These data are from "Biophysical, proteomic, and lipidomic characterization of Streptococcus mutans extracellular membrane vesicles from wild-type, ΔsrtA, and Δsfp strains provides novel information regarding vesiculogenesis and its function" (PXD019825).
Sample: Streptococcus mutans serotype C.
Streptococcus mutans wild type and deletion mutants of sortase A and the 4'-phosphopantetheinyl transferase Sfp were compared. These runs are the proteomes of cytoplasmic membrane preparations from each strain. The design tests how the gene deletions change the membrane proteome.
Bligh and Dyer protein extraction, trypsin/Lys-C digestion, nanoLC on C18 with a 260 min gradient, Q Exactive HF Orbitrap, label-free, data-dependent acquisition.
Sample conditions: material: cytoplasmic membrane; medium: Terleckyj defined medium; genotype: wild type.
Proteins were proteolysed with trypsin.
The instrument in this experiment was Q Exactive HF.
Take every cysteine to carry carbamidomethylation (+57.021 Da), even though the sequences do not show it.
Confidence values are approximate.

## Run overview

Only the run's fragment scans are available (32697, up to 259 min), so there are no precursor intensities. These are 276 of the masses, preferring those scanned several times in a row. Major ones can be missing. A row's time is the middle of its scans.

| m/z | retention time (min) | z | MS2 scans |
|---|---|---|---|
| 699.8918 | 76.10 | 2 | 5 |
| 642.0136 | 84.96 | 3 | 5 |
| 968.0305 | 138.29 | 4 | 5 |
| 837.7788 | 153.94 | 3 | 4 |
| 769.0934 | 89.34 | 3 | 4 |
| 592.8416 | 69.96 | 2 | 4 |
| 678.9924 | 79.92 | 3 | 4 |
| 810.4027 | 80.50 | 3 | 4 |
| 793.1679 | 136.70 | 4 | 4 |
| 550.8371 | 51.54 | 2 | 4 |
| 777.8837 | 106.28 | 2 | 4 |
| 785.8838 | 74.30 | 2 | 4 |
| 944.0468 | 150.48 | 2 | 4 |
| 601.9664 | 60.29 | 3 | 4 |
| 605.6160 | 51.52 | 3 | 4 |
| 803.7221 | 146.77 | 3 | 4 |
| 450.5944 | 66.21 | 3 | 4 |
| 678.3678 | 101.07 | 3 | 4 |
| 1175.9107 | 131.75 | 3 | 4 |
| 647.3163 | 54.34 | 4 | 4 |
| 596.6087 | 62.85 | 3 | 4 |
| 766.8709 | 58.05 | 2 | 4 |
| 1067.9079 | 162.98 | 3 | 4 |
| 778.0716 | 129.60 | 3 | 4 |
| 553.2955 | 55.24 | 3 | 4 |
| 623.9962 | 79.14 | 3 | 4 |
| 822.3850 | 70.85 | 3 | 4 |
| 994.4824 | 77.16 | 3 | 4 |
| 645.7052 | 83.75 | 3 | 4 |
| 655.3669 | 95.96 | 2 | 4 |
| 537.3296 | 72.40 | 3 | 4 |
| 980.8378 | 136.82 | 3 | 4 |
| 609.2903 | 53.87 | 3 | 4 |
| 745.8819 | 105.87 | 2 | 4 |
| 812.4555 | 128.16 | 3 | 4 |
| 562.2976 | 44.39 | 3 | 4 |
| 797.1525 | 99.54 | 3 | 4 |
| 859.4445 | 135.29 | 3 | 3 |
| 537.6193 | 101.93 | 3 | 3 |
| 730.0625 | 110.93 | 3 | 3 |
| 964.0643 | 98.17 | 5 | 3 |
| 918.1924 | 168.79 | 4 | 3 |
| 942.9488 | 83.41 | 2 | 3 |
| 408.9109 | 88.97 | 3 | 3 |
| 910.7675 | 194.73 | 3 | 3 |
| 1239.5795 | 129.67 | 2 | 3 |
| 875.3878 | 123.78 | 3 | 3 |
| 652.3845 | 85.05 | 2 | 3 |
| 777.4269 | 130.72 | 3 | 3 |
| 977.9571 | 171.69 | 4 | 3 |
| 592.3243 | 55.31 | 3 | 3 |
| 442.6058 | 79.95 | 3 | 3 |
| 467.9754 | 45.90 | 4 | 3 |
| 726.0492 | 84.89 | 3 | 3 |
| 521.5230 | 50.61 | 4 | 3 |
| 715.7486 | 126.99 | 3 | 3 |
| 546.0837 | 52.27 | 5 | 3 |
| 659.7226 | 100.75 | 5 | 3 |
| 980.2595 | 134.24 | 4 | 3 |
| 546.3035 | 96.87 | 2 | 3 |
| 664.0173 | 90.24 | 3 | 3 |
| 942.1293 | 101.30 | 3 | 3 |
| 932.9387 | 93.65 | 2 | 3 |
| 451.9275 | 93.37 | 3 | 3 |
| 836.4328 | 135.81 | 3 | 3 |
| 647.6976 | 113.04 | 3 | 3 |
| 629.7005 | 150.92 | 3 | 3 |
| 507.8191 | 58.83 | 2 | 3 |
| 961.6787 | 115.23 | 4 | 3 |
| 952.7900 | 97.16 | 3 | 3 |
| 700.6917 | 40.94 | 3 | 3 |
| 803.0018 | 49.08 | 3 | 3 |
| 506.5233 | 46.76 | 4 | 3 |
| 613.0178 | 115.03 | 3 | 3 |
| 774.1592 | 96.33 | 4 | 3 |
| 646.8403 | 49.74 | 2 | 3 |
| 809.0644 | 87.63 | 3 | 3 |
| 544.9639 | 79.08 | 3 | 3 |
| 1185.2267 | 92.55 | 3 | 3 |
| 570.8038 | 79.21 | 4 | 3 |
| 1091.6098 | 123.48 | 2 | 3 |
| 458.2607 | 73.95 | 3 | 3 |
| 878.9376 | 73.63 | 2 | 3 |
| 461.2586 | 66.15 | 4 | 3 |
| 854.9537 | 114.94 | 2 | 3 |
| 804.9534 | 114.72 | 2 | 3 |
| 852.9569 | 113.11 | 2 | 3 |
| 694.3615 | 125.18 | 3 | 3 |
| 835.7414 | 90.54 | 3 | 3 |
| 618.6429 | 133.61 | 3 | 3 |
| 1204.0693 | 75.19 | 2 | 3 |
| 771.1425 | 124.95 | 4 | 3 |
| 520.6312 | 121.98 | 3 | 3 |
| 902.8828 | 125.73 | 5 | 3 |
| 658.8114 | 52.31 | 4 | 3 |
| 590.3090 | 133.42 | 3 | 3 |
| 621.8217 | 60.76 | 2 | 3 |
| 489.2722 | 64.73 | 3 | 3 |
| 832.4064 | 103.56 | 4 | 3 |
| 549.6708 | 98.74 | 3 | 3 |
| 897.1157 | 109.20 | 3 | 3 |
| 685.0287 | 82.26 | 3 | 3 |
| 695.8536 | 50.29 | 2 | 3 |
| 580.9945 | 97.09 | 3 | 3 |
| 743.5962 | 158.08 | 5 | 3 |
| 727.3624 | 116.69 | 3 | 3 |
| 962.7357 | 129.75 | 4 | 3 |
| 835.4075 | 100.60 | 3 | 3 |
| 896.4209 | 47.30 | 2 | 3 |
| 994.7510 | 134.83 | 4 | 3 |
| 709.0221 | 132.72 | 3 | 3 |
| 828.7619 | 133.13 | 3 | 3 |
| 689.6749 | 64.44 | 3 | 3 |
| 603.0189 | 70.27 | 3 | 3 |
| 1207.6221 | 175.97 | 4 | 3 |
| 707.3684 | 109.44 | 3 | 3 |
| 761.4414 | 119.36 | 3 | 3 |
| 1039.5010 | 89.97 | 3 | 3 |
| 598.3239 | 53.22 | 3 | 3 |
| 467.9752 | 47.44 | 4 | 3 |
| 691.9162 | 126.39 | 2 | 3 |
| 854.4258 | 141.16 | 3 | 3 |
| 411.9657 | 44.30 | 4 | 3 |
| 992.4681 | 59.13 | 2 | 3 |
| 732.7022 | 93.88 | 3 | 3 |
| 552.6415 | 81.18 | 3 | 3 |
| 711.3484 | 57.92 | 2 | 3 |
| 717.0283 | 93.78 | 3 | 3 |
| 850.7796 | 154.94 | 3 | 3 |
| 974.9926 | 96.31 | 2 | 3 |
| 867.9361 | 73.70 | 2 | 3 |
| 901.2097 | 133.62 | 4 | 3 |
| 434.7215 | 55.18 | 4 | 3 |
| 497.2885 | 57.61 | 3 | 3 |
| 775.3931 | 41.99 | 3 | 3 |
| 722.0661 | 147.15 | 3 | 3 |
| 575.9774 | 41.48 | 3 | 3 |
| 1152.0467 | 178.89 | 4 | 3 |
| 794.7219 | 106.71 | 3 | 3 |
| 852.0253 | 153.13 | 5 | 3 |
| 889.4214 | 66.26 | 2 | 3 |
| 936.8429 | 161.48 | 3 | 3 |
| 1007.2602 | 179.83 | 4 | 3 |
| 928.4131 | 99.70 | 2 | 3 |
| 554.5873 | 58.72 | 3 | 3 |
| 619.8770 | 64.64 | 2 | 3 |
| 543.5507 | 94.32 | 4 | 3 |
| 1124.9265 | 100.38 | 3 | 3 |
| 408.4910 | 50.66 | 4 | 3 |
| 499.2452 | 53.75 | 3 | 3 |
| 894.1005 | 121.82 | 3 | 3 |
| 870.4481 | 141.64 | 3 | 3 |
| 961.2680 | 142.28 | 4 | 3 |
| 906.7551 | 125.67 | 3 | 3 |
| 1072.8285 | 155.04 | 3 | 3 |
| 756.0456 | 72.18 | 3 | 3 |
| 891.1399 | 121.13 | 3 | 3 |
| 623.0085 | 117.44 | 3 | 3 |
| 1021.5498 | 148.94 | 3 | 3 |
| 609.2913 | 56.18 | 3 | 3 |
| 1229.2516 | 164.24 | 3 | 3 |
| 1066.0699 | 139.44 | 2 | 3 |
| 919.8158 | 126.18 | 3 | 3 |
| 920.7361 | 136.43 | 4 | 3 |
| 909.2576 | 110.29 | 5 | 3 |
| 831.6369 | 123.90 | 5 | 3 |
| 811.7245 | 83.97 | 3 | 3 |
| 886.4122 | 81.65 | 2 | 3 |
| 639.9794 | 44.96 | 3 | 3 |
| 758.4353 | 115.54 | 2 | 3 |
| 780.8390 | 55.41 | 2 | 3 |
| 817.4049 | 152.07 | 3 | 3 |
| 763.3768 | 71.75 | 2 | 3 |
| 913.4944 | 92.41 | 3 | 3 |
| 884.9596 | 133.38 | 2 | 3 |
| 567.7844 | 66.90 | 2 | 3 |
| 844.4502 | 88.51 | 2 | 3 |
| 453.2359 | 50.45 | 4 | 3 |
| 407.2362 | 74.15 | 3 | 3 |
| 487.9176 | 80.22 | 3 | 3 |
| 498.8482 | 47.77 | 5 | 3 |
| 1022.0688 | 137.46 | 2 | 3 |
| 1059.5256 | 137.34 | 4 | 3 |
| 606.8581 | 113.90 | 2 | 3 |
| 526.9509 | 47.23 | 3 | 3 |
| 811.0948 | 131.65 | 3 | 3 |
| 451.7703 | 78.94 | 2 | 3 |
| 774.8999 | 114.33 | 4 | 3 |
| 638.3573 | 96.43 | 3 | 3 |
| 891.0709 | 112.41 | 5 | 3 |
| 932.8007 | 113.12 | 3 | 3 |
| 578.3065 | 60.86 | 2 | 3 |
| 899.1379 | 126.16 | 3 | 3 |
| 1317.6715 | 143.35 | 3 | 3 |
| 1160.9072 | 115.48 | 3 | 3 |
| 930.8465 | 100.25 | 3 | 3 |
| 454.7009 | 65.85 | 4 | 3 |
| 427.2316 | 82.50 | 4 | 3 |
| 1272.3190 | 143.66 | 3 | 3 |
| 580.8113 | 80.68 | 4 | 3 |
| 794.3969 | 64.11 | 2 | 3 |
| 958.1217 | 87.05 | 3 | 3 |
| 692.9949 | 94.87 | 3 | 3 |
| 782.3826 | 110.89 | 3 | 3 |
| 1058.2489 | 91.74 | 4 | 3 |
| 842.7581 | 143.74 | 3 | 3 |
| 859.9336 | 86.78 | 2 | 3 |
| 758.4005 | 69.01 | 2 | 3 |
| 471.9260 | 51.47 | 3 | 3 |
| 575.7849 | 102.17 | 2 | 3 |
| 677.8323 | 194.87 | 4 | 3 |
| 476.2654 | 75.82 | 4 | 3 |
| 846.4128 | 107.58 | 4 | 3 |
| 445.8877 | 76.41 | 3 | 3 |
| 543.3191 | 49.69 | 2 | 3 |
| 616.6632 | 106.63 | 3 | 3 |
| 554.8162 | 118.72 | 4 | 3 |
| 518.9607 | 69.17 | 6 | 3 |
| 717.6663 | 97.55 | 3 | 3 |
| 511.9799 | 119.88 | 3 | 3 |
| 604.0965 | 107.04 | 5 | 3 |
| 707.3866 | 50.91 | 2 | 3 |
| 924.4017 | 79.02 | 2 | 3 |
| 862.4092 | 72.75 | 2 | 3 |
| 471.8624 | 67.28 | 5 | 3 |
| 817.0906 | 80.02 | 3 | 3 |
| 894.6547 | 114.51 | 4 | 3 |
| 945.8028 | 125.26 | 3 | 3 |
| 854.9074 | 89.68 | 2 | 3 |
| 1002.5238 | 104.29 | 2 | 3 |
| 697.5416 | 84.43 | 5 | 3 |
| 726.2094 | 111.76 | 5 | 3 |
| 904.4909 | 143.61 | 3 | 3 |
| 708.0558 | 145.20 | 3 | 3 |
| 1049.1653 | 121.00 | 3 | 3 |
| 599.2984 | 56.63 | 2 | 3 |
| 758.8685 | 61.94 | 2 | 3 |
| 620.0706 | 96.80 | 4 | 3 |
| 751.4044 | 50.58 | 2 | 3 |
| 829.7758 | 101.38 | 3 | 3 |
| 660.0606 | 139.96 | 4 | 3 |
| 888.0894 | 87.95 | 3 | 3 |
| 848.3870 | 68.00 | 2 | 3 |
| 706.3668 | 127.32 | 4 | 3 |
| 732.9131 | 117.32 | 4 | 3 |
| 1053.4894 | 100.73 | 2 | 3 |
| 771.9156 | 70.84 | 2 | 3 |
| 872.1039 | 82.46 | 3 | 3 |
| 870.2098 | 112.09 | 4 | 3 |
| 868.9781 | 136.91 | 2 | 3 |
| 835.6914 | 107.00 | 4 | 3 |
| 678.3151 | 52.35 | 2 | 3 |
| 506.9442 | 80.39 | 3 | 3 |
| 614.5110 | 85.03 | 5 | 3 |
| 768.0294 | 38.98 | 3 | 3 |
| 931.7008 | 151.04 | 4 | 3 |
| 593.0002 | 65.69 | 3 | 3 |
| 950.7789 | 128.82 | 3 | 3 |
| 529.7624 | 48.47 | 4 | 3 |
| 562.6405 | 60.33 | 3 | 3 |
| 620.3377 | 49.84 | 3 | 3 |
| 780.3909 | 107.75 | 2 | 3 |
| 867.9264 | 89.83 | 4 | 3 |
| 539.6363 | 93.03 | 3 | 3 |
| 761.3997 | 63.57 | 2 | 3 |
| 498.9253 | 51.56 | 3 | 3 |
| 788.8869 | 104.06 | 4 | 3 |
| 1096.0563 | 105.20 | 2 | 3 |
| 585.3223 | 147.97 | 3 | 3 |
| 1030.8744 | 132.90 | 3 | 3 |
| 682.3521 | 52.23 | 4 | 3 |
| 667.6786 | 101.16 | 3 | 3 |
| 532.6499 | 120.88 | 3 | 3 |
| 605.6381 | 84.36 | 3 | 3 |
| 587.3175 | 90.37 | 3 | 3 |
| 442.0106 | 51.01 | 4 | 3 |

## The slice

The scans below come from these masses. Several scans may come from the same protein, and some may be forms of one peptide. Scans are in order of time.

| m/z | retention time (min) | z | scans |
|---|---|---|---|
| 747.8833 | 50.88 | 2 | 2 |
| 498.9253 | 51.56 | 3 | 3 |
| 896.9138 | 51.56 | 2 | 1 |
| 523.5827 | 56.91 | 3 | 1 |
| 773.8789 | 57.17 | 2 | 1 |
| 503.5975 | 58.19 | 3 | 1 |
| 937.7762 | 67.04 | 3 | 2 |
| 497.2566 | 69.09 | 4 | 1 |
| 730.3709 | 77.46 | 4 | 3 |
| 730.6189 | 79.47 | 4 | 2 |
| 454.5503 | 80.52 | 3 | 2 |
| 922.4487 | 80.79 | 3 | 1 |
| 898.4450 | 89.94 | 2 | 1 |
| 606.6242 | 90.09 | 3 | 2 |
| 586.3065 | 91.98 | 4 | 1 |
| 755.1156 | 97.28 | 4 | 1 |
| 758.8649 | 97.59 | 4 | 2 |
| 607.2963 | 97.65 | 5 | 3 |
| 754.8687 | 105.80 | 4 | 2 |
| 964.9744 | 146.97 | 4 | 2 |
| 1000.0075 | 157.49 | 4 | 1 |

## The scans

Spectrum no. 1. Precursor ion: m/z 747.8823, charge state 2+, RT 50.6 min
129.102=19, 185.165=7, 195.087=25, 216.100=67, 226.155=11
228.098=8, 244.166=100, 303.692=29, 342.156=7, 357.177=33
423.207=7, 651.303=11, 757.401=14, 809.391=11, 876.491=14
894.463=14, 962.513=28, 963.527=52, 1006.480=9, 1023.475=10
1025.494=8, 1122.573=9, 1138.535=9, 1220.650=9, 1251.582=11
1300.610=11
Fragment annotation: y2 244.166; y7 757.401; y8 894.463; y9 1025.494; b3 357.177; b7 809.391; b9 1023.475; b10 1122.573; b11 1251.582; y1-H2O 129.102; y2-H2O 226.155; b9-NH3 1006.480
Call: IDQLMHAVDVEPK 99%

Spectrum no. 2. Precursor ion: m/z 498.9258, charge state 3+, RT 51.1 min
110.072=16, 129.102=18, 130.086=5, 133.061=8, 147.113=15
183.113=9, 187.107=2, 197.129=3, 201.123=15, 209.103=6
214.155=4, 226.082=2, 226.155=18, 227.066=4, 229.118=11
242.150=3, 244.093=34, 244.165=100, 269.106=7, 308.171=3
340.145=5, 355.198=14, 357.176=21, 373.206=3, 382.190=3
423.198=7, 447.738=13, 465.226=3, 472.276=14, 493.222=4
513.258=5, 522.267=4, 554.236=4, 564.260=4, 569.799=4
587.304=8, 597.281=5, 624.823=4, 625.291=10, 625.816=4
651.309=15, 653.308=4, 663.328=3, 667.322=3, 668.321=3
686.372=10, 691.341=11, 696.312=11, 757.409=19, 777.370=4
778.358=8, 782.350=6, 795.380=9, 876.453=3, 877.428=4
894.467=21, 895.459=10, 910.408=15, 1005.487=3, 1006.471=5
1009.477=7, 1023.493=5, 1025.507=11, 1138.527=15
Same neutral mass as scan 1, in a different charge state and at about the same time. Shared peaks include scan 1's b3, b9, y2, y7, y8 and y9.
Fragment annotation: y1 147.113; y2 244.165; y3 373.206; y3²⁺ 187.107; y4 472.276; y5 587.304; y6 686.372; y7 757.409; y8 894.467; y8²⁺ 447.738; y9 1025.507; y9²⁺ 513.258; y10²⁺ 569.799; y12²⁺ 691.341; b2 229.118; b3 357.176; b9 1023.493; y1-H2O 129.102; y1-NH3 130.086; y2-H2O 226.155; y3-H2O 355.198; y8-H2O 876.453; y11-H2O²⁺ 624.823; b9-H2O 1005.487; b9-NH3 1006.471; a2 201.123; internal HA 209.103; internal QL-CO 214.155; internal QL 242.150; internal DQ 244.093; internal MH 269.106; internal HAV 308.171; internal MHA 340.145; internal LMH 382.190; internal HAVD 423.198; Imm-H 110.072
Call: IDQLMHAVDVEPK 99%

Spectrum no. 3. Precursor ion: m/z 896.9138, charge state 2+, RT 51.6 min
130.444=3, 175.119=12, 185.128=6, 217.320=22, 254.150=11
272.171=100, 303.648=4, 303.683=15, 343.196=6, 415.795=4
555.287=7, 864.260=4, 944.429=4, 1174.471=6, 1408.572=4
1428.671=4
Fragment annotation: y1 175.119; y2 272.171; y5 555.287; y8 944.429; y10 1174.471; y12 1408.572; b2 185.128; b3-H2O 254.150; internal ASLA 343.196
Call: LASLAYDDQCTPAN(deam)PR 90%

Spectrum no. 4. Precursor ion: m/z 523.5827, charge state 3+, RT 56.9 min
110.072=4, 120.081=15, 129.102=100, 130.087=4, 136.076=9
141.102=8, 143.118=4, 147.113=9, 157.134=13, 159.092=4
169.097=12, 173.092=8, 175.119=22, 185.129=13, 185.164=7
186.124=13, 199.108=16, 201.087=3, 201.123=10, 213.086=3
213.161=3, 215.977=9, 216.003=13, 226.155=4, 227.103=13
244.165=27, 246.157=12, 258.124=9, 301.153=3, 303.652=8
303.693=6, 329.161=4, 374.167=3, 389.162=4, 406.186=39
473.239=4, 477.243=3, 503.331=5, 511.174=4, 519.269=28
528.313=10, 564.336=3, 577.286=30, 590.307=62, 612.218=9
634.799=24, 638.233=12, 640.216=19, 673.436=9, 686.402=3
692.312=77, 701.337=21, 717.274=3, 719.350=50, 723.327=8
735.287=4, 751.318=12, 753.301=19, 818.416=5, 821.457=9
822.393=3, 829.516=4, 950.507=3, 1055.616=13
Fragment annotation: y1 175.119; y2 246.157; y3 406.186; y4 519.269; y5 590.307; y6 719.350; y7 818.416; y10²⁺ 577.286; y11²⁺ 634.799; y12²⁺ 692.312; b2 186.124; b3 301.153; b6 638.233; b7 751.318; y3-NH3 389.162; y6-H2O 701.337; b2-NH3 169.097; a7 723.327; internal AL-CO 157.134; internal EA-CO 173.092; internal AL 185.129; internal LV-CO 185.164; internal EA 201.087; internal LV 213.161
Call: GKDDAELVEALCAR + a sodium ion in place of a proton (+21.982 Da) (site open) 90%

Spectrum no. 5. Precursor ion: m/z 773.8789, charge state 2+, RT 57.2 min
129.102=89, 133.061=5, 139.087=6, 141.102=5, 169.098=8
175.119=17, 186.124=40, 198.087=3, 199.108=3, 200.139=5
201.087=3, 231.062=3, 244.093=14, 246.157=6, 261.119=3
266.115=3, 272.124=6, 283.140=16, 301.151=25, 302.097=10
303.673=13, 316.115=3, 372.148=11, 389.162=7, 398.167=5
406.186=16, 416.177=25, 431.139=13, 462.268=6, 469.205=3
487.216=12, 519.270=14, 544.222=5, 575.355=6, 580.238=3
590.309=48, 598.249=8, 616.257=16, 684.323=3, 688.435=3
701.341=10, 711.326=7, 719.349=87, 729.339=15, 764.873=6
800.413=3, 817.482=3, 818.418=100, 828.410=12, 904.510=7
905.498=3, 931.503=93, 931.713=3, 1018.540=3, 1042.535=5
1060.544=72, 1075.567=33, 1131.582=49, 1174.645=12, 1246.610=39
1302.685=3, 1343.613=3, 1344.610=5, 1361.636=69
Compared with scan 4, the neutral mass is about 21.98 Da lighter. Shared peaks include scan 4's b3, y1, y2, y3, y4, y5, y6 and y7. Shifted by that mass: that scan's b6 to 616.257, b7 to 729.339.
Fragment annotation: y1 175.119; y2 246.157; y3 406.186; y4 519.270; y5 590.309; y6 719.349; y7 818.418; y8 931.503; y9 1060.544; y10 1131.582; y11 1246.610; y12 1361.636; b2 186.124; b3 301.151; b4 416.177; b5 487.216; b6 616.257; b7 729.339; b8 828.410; y3-NH3 389.162; y6-H2O 701.341; y7-H2O 800.413; y9-H2O 1042.535; y12-H2O 1343.613; y12-NH3 1344.610; b2-NH3 169.098; b3-H2O 283.140; b4-H2O 398.167; b5-H2O 469.205; b6-H2O 598.249; b7-H2O 711.326; precursor-H2O²⁺ 764.873; internal AE 201.087; internal DD 231.062; internal DDA 302.097; internal DAE 316.115; internal DDAE 431.139
Call: GKDDAELVEALCAR 99%

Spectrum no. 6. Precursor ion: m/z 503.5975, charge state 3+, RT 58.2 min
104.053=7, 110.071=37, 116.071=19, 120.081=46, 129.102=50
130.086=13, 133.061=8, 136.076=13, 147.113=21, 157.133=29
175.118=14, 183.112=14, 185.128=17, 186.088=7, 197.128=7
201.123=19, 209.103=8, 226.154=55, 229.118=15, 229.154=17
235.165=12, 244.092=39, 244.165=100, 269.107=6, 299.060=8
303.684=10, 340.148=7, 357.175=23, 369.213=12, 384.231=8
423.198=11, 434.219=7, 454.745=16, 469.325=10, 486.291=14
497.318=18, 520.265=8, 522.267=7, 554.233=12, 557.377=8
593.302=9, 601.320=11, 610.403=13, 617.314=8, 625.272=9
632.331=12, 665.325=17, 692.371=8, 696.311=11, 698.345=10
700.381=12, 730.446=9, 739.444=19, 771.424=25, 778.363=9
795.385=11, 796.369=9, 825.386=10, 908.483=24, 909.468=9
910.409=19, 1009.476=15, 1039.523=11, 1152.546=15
Against scan 2, the neutral mass is about 14.02 Da heavier. Recurring here: that scan's b2, b3, y1 and y2. Moved by the same mass: that scan's y4 to 486.291, y5 to 601.320, y6 to 700.381, y7 to 771.424, y9 to 1039.523.
Fragment annotation: y1 147.113; y2 244.165; y4 486.291; y5 601.320; y6 700.381; y7 771.424; y9 1039.523; y9²⁺ 520.265; y12²⁺ 698.345; b2 229.118; b3 357.175; y1-H2O 129.102; y1-NH3 130.086; y2-H2O 226.154; y3-H2O 369.213; b3-NH3 340.148; a2 201.123; internal HAVD 423.198; Imm-M 104.053; Imm-H 110.071
Call: IDQLMHAVDVE(me)PK 90%

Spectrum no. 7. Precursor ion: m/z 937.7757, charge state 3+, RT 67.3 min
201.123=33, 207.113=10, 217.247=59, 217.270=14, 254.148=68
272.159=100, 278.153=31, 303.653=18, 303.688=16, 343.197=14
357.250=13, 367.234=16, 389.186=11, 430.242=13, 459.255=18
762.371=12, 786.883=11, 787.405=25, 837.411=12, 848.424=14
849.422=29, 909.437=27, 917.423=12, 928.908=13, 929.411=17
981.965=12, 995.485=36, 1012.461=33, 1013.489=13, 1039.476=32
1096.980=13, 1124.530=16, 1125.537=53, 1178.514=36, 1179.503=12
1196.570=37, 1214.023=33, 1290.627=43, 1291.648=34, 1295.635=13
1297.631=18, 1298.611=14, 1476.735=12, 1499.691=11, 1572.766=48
Fragment annotation: y2 278.153; y7 909.437; y10 1290.627; y13 1572.766; y13²⁺ 786.883; y14²⁺ 837.411; y15²⁺ 917.423; y16²⁺ 981.965; y17²⁺ 1039.476; y18²⁺ 1096.980; y19²⁺ 1178.514; y20²⁺ 1214.023; b3 272.159; y3-H2O 389.186; b3-H2O 254.148; b4-H2O 367.234; internal SL 201.123; internal ASLA 343.197
Call: LASLAYDDQ(deam)CTPANPRQPYIEEMK 98%

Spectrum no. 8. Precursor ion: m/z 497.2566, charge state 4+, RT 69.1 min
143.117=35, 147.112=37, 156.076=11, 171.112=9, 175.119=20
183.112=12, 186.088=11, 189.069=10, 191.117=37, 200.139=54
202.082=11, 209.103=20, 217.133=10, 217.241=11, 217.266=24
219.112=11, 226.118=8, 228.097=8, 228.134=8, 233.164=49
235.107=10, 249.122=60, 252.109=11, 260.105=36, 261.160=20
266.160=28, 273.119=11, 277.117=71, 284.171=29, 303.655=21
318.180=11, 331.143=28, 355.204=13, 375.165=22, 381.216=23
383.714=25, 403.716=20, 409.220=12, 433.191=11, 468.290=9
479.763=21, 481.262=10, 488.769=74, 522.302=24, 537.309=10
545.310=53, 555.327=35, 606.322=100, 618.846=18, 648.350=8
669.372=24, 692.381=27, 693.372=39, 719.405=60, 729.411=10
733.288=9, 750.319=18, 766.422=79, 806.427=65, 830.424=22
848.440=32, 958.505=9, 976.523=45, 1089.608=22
Fragment annotation: y1 147.112; y2 284.171; y3 355.204; y4 468.290; y5 555.327; y6 692.381; y7 806.427; y7²⁺ 403.716; y9 976.523; y9²⁺ 488.769; y10 1089.608; y10²⁺ 545.310; y11²⁺ 618.846; b3 260.105; b4 331.143; b8 750.319; y2-H2O 266.160; y5-H2O 537.309; y9-H2O 958.505; y9-H2O²⁺ 479.763; b8-NH3 733.288; internal SNA 273.119; internal FLG 318.180; internal HSLA 409.220
Call: AGMAFSNAFLGINHSLAHK 99%

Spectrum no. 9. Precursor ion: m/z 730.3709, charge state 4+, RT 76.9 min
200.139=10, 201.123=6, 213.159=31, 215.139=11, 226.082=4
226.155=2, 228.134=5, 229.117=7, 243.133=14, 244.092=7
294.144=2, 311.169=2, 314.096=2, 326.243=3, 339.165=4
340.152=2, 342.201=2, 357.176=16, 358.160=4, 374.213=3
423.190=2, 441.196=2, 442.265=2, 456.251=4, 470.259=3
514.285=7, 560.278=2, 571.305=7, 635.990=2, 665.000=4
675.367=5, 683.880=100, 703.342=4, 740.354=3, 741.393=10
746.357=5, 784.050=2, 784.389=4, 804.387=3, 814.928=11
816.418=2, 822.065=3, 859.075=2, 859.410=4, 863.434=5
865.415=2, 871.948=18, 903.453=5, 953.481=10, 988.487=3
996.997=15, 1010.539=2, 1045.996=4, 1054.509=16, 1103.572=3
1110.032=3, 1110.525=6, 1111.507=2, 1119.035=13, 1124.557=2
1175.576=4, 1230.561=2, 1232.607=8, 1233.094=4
Fragment annotation: y3 374.213; y5 560.278; y9²⁺ 514.285; y10²⁺ 571.305; y12²⁺ 683.880; y12³⁺ 456.251; y13²⁺ 741.393; y14²⁺ 814.928; y15²⁺ 871.948; y16²⁺ 953.481; y16³⁺ 635.990; y17²⁺ 996.997; y17³⁺ 665.000; y18²⁺ 1054.509; y18³⁺ 703.342; y19²⁺ 1119.035; y19³⁺ 746.357; y20²⁺ 1175.576; y20³⁺ 784.050; y21³⁺ 822.065; b2 213.159; b3 326.243; y9-NH3 1010.539; y12-NH3²⁺ 675.367; y15-NH3²⁺ 863.434; y17-NH3²⁺ 988.487; y18-NH3²⁺ 1045.996; y19-H2O²⁺ 1110.032; y19-NH3²⁺ 1110.525; internal NL-CO 200.139; internal TL 215.139; internal EN-H2O 226.082; internal PK 226.155; internal NL 228.134; internal IE 243.133; internal EN 244.092; internal IEN-H2O 339.165; internal LED-H2O 340.152; internal VIE 342.201; internal IEN 357.176; internal LED 358.160; internal IENL 470.259; y20³⁺ M+1 784.389
Call: LVIENLEDSYNFDPKNPTLRGEQAR 99%

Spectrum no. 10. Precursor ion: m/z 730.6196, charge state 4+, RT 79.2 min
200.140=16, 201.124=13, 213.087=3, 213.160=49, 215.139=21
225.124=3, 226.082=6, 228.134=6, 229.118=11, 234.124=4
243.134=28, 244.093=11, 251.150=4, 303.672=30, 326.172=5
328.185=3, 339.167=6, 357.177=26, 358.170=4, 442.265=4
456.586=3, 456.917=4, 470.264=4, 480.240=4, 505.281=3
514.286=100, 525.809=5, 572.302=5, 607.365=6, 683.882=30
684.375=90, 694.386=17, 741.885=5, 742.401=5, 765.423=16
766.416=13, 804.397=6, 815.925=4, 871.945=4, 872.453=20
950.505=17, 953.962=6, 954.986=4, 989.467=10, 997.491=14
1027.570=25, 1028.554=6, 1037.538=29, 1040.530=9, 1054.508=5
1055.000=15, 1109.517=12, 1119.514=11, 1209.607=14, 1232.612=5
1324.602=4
Compared with scan 9, the neutral mass is about 0.99 Da heavier. Shared peaks include scan 9's b2 and y9²⁺. Moved by the same mass, divided by the ion's charge: scan 9's y12²⁺ to 684.375, y12³⁺ to 456.586, y13²⁺ to 741.885, y15²⁺ to 872.453, y16²⁺ to 953.962.
Fragment annotation: y9 1027.570; y9²⁺ 514.286; y12²⁺ 684.375; y12³⁺ 456.586; y13²⁺ 741.885; y15²⁺ 872.453; y16²⁺ 953.962; y17²⁺ 997.491; y18²⁺ 1055.000; y19²⁺ 1119.514; b2 213.160; y9-H2O²⁺ 505.281; internal NL-CO 200.140; internal DP 213.087; internal TL 215.139; internal IE-H2O 225.124; internal EN-H2O 226.082; internal NL 228.134; internal IE 243.134; internal EN 244.093; internal IEN-H2O 339.167; internal IEN 357.177; internal IENL 470.264; y12³⁺ M+1 456.917
Call: LVIENLEDSYNFDPKN(deam)PTLRGEQAR 85% / none of these 15%

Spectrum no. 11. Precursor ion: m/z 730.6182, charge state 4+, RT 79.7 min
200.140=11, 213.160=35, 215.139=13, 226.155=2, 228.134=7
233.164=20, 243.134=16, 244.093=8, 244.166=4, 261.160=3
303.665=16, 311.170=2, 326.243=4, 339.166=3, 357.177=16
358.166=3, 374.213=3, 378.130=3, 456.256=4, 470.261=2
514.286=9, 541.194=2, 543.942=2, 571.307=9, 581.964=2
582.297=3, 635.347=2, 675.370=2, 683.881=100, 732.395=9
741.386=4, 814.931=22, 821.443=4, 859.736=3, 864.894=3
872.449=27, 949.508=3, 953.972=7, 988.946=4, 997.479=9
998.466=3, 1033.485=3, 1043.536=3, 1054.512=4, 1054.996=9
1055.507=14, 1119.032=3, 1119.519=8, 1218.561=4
Same precursor as scan 10. A modification may sit on another residue here, which would move the fragments between the two sites. Shared peaks include scan 10's b2, y9²⁺, y15²⁺, y16²⁺, y17²⁺, y18²⁺ and y19²⁺.
Fragment annotation: y3 374.213; y9²⁺ 514.286; y10²⁺ 571.307; y11²⁺ 635.347; y12²⁺ 683.881; y12³⁺ 456.256; y13²⁺ 741.386; y14²⁺ 814.931; y15²⁺ 872.449; y15³⁺ 581.964; y16²⁺ 953.972; y17²⁺ 997.479; y18²⁺ 1054.996; y19²⁺ 1119.519; b2 213.160; b3 326.243; y12-NH3²⁺ 675.370; y13-H2O²⁺ 732.395; internal NL-CO 200.140; internal TL 215.139; internal PK 226.155; internal NL 228.134; internal IE 243.134; internal EN 244.093; internal IEN-H2O 339.166; internal IEN 357.177; internal N(deam)FD 378.130; internal IENL 470.261; internal YN(deam)FD 541.194; y15³⁺ M+1 582.297; y18²⁺ M+1 1055.507
Call: LVIENLEDSYN(deam)FDPKNPTLRGEQAR 98%

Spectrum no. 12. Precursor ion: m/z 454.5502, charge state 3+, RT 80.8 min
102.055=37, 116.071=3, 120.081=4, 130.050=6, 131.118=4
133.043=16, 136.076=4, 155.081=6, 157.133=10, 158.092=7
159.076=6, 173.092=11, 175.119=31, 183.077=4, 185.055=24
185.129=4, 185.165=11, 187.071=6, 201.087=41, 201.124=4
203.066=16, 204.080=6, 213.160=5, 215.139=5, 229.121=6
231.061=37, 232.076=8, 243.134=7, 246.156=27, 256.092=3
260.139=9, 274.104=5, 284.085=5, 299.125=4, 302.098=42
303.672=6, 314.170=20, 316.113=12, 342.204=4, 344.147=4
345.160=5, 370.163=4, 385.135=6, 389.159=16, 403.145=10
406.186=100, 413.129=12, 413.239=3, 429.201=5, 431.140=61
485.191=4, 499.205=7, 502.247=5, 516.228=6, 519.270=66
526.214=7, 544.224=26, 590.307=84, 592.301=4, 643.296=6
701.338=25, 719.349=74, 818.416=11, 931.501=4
Relative to scan 5, this peptide measures about 185.11 Da lighter. Recurring here: scan 5's y1, y2, y3, y4, y5, y6, y7 and y8. Shifted by that mass: scan 5's b4 to 231.061 (b2 here), b5 to 302.098 (b3 here), b6 to 431.140 (b4 here), b7 to 544.224 (b5 here), b8 to 643.296 (b6 here).
Fragment annotation: y1 175.119; y2 246.156; y3 406.186; y4 519.270; y4²⁺ 260.139; y5 590.307; y6 719.349; y7 818.416; y8 931.501; b2 231.061; b3 302.098; b4 431.140; b5 544.224; b6 643.296; y1-NH3 158.092; y3-NH3 389.159; y4-NH3 502.247; y6-H2O 701.338; b3-H2O 284.085; b4-H2O 413.129; b5-H2O 526.214; a2 203.066; a3 274.104; a4 403.145; a5 516.228; internal AL-CO 157.133; internal DA-CO 159.076; internal AE-CO 173.092; internal AE-H2O 183.077; internal AL 185.129; internal LV-CO 185.165; internal DA 187.071; internal AE 201.087; internal CA-CO 204.080; internal LV 213.160; internal EL-CO 215.139; internal CA 232.076; internal EL 243.134; internal AEL 314.170; internal DAE 316.113; internal ELV 342.204; internal ALC 345.160; internal AELV 413.239; internal DAEL 429.201; Imm-E 102.055; Imm-C(cam) 133.043
Call: DDAELVEALCAR 99%

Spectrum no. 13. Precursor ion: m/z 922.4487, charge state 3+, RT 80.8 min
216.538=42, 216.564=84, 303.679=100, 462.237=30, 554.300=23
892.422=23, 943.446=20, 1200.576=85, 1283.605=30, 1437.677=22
Fragment annotation: y5 554.300; y8 943.446; y23²⁺ 1283.605; b4 462.237
Call: KAFDAAVDRLASLAYDDQCTPANPR 60% / none of these 40%

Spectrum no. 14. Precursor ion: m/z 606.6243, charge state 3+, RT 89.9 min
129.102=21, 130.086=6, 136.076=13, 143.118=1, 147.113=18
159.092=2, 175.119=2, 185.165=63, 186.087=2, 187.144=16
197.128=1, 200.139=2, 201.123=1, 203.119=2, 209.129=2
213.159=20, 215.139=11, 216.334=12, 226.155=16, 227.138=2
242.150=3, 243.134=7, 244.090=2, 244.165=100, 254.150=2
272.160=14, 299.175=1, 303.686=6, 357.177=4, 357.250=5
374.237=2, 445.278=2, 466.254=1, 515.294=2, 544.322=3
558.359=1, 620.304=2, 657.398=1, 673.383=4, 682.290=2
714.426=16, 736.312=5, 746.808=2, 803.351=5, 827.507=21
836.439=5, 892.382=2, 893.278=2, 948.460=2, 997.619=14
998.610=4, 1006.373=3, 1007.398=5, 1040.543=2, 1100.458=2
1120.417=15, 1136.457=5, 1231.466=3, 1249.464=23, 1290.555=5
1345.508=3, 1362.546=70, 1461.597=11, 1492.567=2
Fragment annotation: y1 147.113; y2 244.165; y5 620.304; y8 1007.398; y9 1136.457; y11²⁺ 682.290; y12²⁺ 746.808; y13²⁺ 803.351; b2 213.159; b8 948.460; y1-H2O 129.102; y1-NH3 130.086; y2-H2O 226.155; y2-NH3 227.138; a2 185.165; internal IE-CO 215.139; internal IE 243.134; internal EN 244.090; internal IEN 357.177; Imm-Y 136.076
Call: LVIENLEDSYNFDPK plus a sodium ion in place of a proton (+21.982 Da), site not determined 90%

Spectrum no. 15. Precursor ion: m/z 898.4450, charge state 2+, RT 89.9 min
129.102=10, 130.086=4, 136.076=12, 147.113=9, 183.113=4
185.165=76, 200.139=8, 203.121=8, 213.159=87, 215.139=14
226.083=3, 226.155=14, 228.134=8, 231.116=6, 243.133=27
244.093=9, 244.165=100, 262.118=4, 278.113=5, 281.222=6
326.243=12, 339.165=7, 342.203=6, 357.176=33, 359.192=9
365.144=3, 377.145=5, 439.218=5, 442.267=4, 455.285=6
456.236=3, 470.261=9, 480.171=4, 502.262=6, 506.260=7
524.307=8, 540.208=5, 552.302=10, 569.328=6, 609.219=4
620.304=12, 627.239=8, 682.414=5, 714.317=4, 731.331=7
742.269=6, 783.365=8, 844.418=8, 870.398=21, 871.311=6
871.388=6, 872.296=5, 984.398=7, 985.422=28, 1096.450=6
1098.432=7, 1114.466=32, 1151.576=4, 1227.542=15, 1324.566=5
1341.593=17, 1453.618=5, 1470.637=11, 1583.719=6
Against scan 14, the neutral mass is about 21.98 Da lighter. The peaks in common include that scan's b2, y1, y2 and y5. Moved by the same mass: that scan's y8 to 985.422, y9 to 1114.466.
Fragment annotation: y1 147.113; y2 244.165; y3 359.192; y4 506.260; y5 620.304; y6 783.365; y7 870.398; y8 985.422; y9 1114.466; y10 1227.542; y11 1341.593; y12 1470.637; y13 1583.719; b2 213.159; b3 326.243; b4 455.285; b5 569.328; b6 682.414; y1-H2O 129.102; y1-NH3 130.086; y2-H2O 226.155; y9-H2O 1096.450; y11-NH3 1324.566; y12-NH3 1453.618; b5-NH3 552.302; a2 185.165; internal NL-CO 200.139; internal IE-CO 215.139; internal EN-H2O 226.083; internal NL 228.134; internal IE 243.133; internal EN 244.093; internal NF 262.118; internal YN 278.113; internal IEN-H2O 339.165; internal VIE 342.203; internal IEN 357.176; internal SYN 365.144; internal NFD 377.145; internal IENL 470.261; internal DSYN 480.171; internal YNFD 540.208; Imm-Y 136.076
Call: LVIENLEDSYNFDPK 99%

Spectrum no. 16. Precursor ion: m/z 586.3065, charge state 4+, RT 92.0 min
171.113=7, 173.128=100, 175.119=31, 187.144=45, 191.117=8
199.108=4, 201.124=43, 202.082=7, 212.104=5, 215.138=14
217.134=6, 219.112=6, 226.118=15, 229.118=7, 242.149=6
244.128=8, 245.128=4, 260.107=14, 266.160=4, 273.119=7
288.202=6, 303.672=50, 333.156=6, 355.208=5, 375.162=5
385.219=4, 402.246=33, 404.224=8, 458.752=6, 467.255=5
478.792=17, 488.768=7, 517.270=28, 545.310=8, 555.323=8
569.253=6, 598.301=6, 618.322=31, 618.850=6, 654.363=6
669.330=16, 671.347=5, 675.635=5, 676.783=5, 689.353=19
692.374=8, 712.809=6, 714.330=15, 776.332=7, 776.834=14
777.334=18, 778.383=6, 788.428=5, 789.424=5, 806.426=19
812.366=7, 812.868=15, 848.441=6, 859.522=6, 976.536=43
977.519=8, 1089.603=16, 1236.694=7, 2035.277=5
Compared with scan 8, the neutral mass is about 356.20 Da heavier. Shared peaks include scan 8's y5, y6, y7, y9, y9²⁺, y10, y10²⁺ and y11²⁺.
Fragment annotation: y3 355.208; y5 555.323; y6 692.374; y7 806.426; y9 976.536; y9²⁺ 488.768; y10 1089.603; y10²⁺ 545.310; y11 1236.694; y11²⁺ 618.850; y12²⁺ 654.363; b3 244.128; y2-H2O 266.160; b3-H2O 226.118; b6-H2O 467.255; b7-H2O 598.301; b8-H2O 669.330; internal LAG 242.149; internal AGM 260.107; internal SNA 273.119; internal NAF 333.156
Call: AATLAGMAFSNAFLGINHSLAHK 90%

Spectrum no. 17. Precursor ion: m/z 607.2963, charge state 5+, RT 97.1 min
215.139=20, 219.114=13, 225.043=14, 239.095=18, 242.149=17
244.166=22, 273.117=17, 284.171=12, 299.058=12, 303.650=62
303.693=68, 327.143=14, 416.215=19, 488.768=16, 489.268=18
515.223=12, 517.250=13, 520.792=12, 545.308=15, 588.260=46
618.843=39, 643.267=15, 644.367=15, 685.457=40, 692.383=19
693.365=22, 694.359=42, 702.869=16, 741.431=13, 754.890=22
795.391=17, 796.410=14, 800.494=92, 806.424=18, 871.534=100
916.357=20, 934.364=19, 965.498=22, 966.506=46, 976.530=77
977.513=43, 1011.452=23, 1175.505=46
Against scan 16, this peptide measures about 690.25 Da heavier. Recurring here: scan 16's y6, y7, y9, y9²⁺, y10²⁺ and y11²⁺. Shifted by that mass: scan 16's b3 to 934.364 (b8 here).
Fragment annotation: y2 284.171; y6 692.383; y7 806.424; y9 976.530; y9²⁺ 488.768; y10²⁺ 545.308; y11²⁺ 618.843; b8 934.364; b11 1175.505; b11²⁺ 588.260; y13-NH3²⁺ 702.869; b8-H2O 916.357; b9-H2O²⁺ 515.223; internal LAG 242.149; internal SNA 273.117; y9²⁺ M+1 489.268
Call: ENM(ox)HYAATLAGMAFSNAFLGINHSLAHK 90%

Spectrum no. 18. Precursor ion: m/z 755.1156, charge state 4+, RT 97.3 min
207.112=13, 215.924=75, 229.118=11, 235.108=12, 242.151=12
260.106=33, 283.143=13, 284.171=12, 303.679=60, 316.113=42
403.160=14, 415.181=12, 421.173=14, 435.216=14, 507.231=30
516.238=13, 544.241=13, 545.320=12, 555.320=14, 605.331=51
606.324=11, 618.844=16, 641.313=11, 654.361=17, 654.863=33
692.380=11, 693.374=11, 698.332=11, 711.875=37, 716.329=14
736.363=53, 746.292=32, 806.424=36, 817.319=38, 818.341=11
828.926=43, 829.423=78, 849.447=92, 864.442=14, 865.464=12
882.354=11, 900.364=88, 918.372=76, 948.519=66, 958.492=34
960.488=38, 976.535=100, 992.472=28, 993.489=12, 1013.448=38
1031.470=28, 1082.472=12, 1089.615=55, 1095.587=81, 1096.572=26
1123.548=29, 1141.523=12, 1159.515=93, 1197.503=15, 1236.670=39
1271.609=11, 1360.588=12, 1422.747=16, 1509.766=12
Against scan 17, this peptide measures about 15.01 Da lighter. The peaks in common include scan 17's y2, y6, y7, y9 and y11²⁺.
Fragment annotation: y2 284.171; y5 555.320; y6 692.380; y7 806.424; y9 976.535; y10 1089.615; y11 1236.670; y11²⁺ 618.844; y12²⁺ 654.361; y13 1422.747; y13²⁺ 711.875; y14 1509.766; y15²⁺ 828.926; y16²⁺ 864.442; b6 746.292; b7 817.319; b8 918.372; b9 1031.470; b9²⁺ 516.238; b11 1159.515; b8-H2O 900.364; b9-H2O 1013.448; b9-H2O²⁺ 507.231; b11-H2O 1141.523; internal YA-CO 207.112; internal YA 235.108; internal LAG 242.151; internal AGM 260.106; internal AFSN(deam) 421.173; y15²⁺ M+1 829.423
Call: ENMHYAATLAGMAFSN(deam)AFLGINHSLAHK 98%

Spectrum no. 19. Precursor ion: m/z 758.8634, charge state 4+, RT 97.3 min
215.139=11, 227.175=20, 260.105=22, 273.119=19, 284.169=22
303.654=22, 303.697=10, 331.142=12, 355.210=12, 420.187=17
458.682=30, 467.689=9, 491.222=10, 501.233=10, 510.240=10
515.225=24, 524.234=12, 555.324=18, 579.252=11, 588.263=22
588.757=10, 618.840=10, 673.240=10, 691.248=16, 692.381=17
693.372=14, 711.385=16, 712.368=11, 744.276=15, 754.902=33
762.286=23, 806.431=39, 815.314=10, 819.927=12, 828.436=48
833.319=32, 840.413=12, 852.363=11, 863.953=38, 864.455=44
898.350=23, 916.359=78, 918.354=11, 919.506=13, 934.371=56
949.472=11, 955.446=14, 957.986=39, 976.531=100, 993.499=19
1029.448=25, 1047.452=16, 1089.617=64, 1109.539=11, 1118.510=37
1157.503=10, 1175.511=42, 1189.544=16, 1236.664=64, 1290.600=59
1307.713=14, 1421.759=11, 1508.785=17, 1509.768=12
The same neutral mass as scan 17, in a different charge state and at about the same time. Shared peaks include scan 17's b8, b11, b11²⁺, y2, y6, y7, y9 and y11²⁺.
Fragment annotation: y2 284.169; y3 355.210; y5 555.324; y6 692.381; y7 806.431; y8 919.506; y9 976.531; y10 1089.617; y11 1236.664; y11²⁺ 618.840; y12 1307.713; y13 1421.759; y13²⁺ 711.385; y14 1508.785; y14²⁺ 754.902; y15²⁺ 828.436; y16²⁺ 863.953; y18²⁺ 957.986; y19²⁺ 993.499; b5 691.248; b6 762.286; b7 833.319; b8 934.371; b8²⁺ 467.689; b9 1047.452; b9²⁺ 524.234; b11 1175.511; b11²⁺ 588.263; y15-NH3²⁺ 819.927; y18-NH3²⁺ 949.472; b5-H2O 673.240; b6-H2O 744.276; b7-H2O 815.314; b8-H2O 916.359; b8-H2O²⁺ 458.682; b9-H2O 1029.448; b9-H2O²⁺ 515.225; b11-H2O 1157.503; b11-H2O²⁺ 579.252; internal TL 215.139; internal AGM 260.105; internal SNA 273.119; internal AGMA 331.142; internal AFSN 420.187; y16²⁺ M+1 864.455
Call: ENM(ox)HYAATLAGMAFSNAFLGINHSLAHK 90%

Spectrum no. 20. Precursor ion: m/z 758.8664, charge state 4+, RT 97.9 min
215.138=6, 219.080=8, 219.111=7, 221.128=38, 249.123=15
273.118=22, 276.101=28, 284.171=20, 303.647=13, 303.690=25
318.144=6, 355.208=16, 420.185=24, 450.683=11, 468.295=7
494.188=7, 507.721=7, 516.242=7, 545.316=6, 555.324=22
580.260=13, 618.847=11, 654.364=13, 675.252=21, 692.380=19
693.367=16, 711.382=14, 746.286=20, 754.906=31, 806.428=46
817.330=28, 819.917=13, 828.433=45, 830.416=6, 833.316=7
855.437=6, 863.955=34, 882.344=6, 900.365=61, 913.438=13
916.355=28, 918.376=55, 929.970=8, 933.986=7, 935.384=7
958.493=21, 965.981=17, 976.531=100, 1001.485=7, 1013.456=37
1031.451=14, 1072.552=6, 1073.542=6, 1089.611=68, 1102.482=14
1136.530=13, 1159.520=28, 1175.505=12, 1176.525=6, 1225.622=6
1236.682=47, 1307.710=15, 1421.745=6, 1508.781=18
The same neutral mass as scan 17, in a different charge state. A modification may sit on another residue here, which would move the fragments between the two sites. The peaks in common include that scan's y2, y6, y7, y9, y10²⁺ and y11²⁺.
Fragment annotation: y2 284.171; y3 355.208; y4 468.295; y5 555.324; y6 692.380; y7 806.428; y9 976.531; y10 1089.611; y10²⁺ 545.316; y11 1236.682; y11²⁺ 618.847; y12 1307.710; y12²⁺ 654.364; y13 1421.745; y13²⁺ 711.382; y14 1508.781; y14²⁺ 754.906; y15²⁺ 828.433; y16²⁺ 863.955; y18²⁺ 965.981; y19²⁺ 1001.485; b5 675.252; b6 746.286; b7 817.330; b8 918.376; b9 1031.451; b9²⁺ 516.242; b10 1102.482; b11 1159.520; b11²⁺ 580.260; y15-NH3²⁺ 819.917; y16-NH3²⁺ 855.437; y18-CH4SO²⁺ 933.986; b4-H2O 494.188; b8-H2O 900.365; b8-H2O²⁺ 450.683; b9-H2O 1013.456; b9-NH3²⁺ 507.721; internal TL 215.138; internal M(ox)A 219.080; internal AF 219.111; internal SNA 273.118; internal AGM(ox) 276.101; internal AFSN 420.185
Call: ENMHYAATLAGM(ox)AFSNAFLGINHSLAHK 99%

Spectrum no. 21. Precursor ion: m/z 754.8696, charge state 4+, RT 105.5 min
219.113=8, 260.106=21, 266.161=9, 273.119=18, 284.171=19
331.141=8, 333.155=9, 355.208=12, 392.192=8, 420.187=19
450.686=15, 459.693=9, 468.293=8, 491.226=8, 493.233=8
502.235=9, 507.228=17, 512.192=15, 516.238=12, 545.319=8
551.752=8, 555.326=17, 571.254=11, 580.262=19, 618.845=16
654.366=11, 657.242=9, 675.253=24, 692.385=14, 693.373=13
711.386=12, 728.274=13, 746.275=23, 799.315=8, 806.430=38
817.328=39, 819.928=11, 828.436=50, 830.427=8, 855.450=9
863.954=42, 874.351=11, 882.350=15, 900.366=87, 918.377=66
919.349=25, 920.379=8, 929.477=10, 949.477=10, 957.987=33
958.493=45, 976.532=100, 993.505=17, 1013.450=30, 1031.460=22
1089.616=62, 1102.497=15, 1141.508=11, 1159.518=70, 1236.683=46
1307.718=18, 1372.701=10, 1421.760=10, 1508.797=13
Compared with scan 18, the neutral mass is about 0.98 Da lighter. Recurring here: that scan's y5, y6, y7, y9, y10, y11, y11²⁺ and y12²⁺. Shifted by that mass, divided by the ion's charge: scan 18's y13 to 1421.760, y13²⁺ to 711.386, y14 to 1508.797, y15²⁺ to 828.436, y16²⁺ to 863.954.
Fragment annotation: y2 284.171; y3 355.208; y4 468.293; y5 555.326; y6 692.385; y7 806.430; y9 976.532; y10 1089.616; y11 1236.683; y11²⁺ 618.845; y12 1307.718; y12²⁺ 654.366; y13 1421.760; y13²⁺ 711.386; y14 1508.797; y15²⁺ 828.436; y16²⁺ 863.954; y17²⁺ 929.477; y18²⁺ 957.987; y19²⁺ 993.505; b4 512.192; b5 675.253; b7 817.328; b8 918.377; b8²⁺ 459.693; b9 1031.460; b9²⁺ 516.238; b10 1102.497; b10²⁺ 551.752; b11 1159.518; b11²⁺ 580.262; y2-H2O 266.161; y15-NH3²⁺ 819.928; y16-NH3²⁺ 855.450; y18-NH3²⁺ 949.477; b5-H2O 657.242; b6-H2O 728.274; b7-H2O 799.315; b8-H2O 900.366; b8-H2O²⁺ 450.686; b9-H2O 1013.450; b9-H2O²⁺ 507.228; b11-H2O 1141.508; b11-H2O²⁺ 571.254; internal AF 219.113; internal AGM 260.106; internal SNA 273.119; internal AGMA 331.141; internal NAF 333.155; internal AFSN 420.187; y18²⁺ M+1 958.493
Call: ENMHYAATLAGMAFSNAFLGINHSLAHK 99%

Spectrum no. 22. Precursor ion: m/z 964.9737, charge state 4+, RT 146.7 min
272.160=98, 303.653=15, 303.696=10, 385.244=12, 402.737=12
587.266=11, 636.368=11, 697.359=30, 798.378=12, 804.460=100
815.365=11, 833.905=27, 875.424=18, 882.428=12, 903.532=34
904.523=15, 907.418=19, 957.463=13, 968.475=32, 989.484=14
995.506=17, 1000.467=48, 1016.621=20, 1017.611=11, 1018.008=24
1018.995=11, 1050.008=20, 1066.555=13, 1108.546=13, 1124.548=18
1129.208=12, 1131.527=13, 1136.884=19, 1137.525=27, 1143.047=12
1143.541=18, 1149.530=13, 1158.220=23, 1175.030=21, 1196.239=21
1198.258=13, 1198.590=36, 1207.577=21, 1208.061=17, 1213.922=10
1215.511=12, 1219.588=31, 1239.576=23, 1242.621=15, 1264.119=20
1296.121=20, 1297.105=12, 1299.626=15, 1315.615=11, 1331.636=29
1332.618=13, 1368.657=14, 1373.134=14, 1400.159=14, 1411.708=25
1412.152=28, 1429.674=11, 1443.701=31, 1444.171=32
Fragment annotation: y8 989.484; y11²⁺ 697.359; y13²⁺ 798.378; y14²⁺ 833.905; y15²⁺ 907.418; y17²⁺ 1000.467; y18²⁺ 1050.008; y19²⁺ 1131.527; y21²⁺ 1239.576; y22²⁺ 1296.121; y23²⁺ 1331.636; y24²⁺ 1400.159; y25²⁺ 1443.701; y30³⁺ 1129.208; y31³⁺ 1158.220; y33³⁺ 1219.588; b3 272.160; b4 385.244; y15-CH4SO²⁺ 875.424; y17-CH4SO²⁺ 968.475; y18-CH4SO²⁺ 1018.008; y21-CH4SO²⁺ 1207.577; y22-CH4SO²⁺ 1264.119; y23-CH4SO²⁺ 1299.626; b25-H2O²⁺ 1297.105
Call: TVALSGLDTLSHALESYVSVM(ox)ASDFTRPWSMEAIR 99%

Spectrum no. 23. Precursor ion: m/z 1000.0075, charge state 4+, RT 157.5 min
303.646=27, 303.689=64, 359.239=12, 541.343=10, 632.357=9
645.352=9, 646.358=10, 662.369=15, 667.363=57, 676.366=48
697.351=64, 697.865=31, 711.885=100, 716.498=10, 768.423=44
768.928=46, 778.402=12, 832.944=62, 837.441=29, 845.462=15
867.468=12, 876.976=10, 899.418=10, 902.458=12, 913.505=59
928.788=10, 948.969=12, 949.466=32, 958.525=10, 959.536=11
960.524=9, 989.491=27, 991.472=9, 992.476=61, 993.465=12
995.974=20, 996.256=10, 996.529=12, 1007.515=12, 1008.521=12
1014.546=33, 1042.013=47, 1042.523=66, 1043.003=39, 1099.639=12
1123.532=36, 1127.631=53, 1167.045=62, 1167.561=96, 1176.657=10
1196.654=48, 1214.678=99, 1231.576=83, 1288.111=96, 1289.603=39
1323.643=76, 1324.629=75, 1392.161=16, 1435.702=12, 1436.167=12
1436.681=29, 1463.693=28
Fragment annotation: y3 359.239; y8 989.491; y11²⁺ 697.351; y15²⁺ 899.418; y16²⁺ 948.969; y17²⁺ 992.476; y18²⁺ 1042.013; y19²⁺ 1123.532; y20²⁺ 1167.045; y21²⁺ 1231.576; y22²⁺ 1288.111; y23²⁺ 1323.643; y24²⁺ 1392.161; y25²⁺ 1435.702; b5 541.343; b9 913.505; b10 1014.546; b11 1127.631; b12 1214.678; b13²⁺ 676.366; b14²⁺ 711.885; b15²⁺ 768.423; b16²⁺ 832.944; b19²⁺ 1007.515; b10-H2O 996.529; b12-H2O 1196.654; b13-H2O²⁺ 667.363; b17-H2O²⁺ 867.468; b18-NH3²⁺ 949.466; b20-NH3²⁺ 1042.523; a11 1099.639; b15²⁺ M+1 768.928
Call: RTVALSGLDTLSHALESYVSVMASDFTRPWSMEAIR 90%

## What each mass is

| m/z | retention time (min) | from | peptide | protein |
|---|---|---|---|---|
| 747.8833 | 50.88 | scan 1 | IDQLMHAVDVEPK | adhE |
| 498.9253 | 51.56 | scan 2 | IDQLMHAVDVEPK | adhE |
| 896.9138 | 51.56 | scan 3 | LASLAYDDQCTPAN(deam)PR | adhE |
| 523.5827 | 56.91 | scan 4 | GKDDAELVEALCAR plus a sodium ion in place of a proton (+21.982 Da), site not determined | adhE |
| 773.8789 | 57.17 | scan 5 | GKDDAELVEALCAR | adhE |
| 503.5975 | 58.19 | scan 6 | IDQLMHAVDVE(me)PK | adhE |
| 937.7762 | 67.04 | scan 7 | LASLAYDDQ(deam)CTPANPRQPYIEEMK | adhE |
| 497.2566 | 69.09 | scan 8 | AGMAFSNAFLGINHSLAHK | adhE |
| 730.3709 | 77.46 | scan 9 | LVIENLEDSYNFDPKNPTLRGEQAR | adhE |
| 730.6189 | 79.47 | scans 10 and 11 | LVIENLEDSYN(deam)FDPKNPTLRGEQAR | adhE |
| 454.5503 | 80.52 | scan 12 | DDAELVEALCAR | adhE |
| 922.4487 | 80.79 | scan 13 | KAFDAAVDRLASLAYDDQCTPANPR (uncertain) | adhE, if the peptide is right |
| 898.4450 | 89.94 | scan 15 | LVIENLEDSYNFDPK | adhE |
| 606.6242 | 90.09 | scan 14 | LVIENLEDSYNFDPK + a sodium ion in place of a proton (+21.982 Da) (site open) | adhE |
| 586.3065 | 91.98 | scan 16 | AATLAGMAFSNAFLGINHSLAHK | adhE |
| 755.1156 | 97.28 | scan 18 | ENMHYAATLAGMAFSN(deam)AFLGINHSLAHK | adhE |
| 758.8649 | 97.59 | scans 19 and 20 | ENMHYAATLAGM(ox)AFSNAFLGINHSLAHK | adhE |
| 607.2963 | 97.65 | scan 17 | ENM(ox)HYAATLAGMAFSNAFLGINHSLAHK | adhE |
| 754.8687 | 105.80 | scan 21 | ENMHYAATLAGMAFSNAFLGINHSLAHK | adhE |
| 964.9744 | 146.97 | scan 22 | TVALSGLDTLSHALESYVSVM(ox)ASDFTRPWSMEAIR | adhE |
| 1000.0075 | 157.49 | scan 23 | RTVALSGLDTLSHALESYVSVMASDFTRPWSMEAIR | adhE |

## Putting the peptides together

- Scans 1, 2, 3, 4, 5, 6, 7, 8, 9, 10, 11, 12, 14, 15, 16, 17, 18, 19, 20, 21, 22 and 23: 12 peptides of Aldehyde-alcohol dehydrogenase (adhE, A0AAX1K2M4). These scans cover residues 669-757, 815-841 and 859-882 of its 889 residues. Scan 13 may belong here too.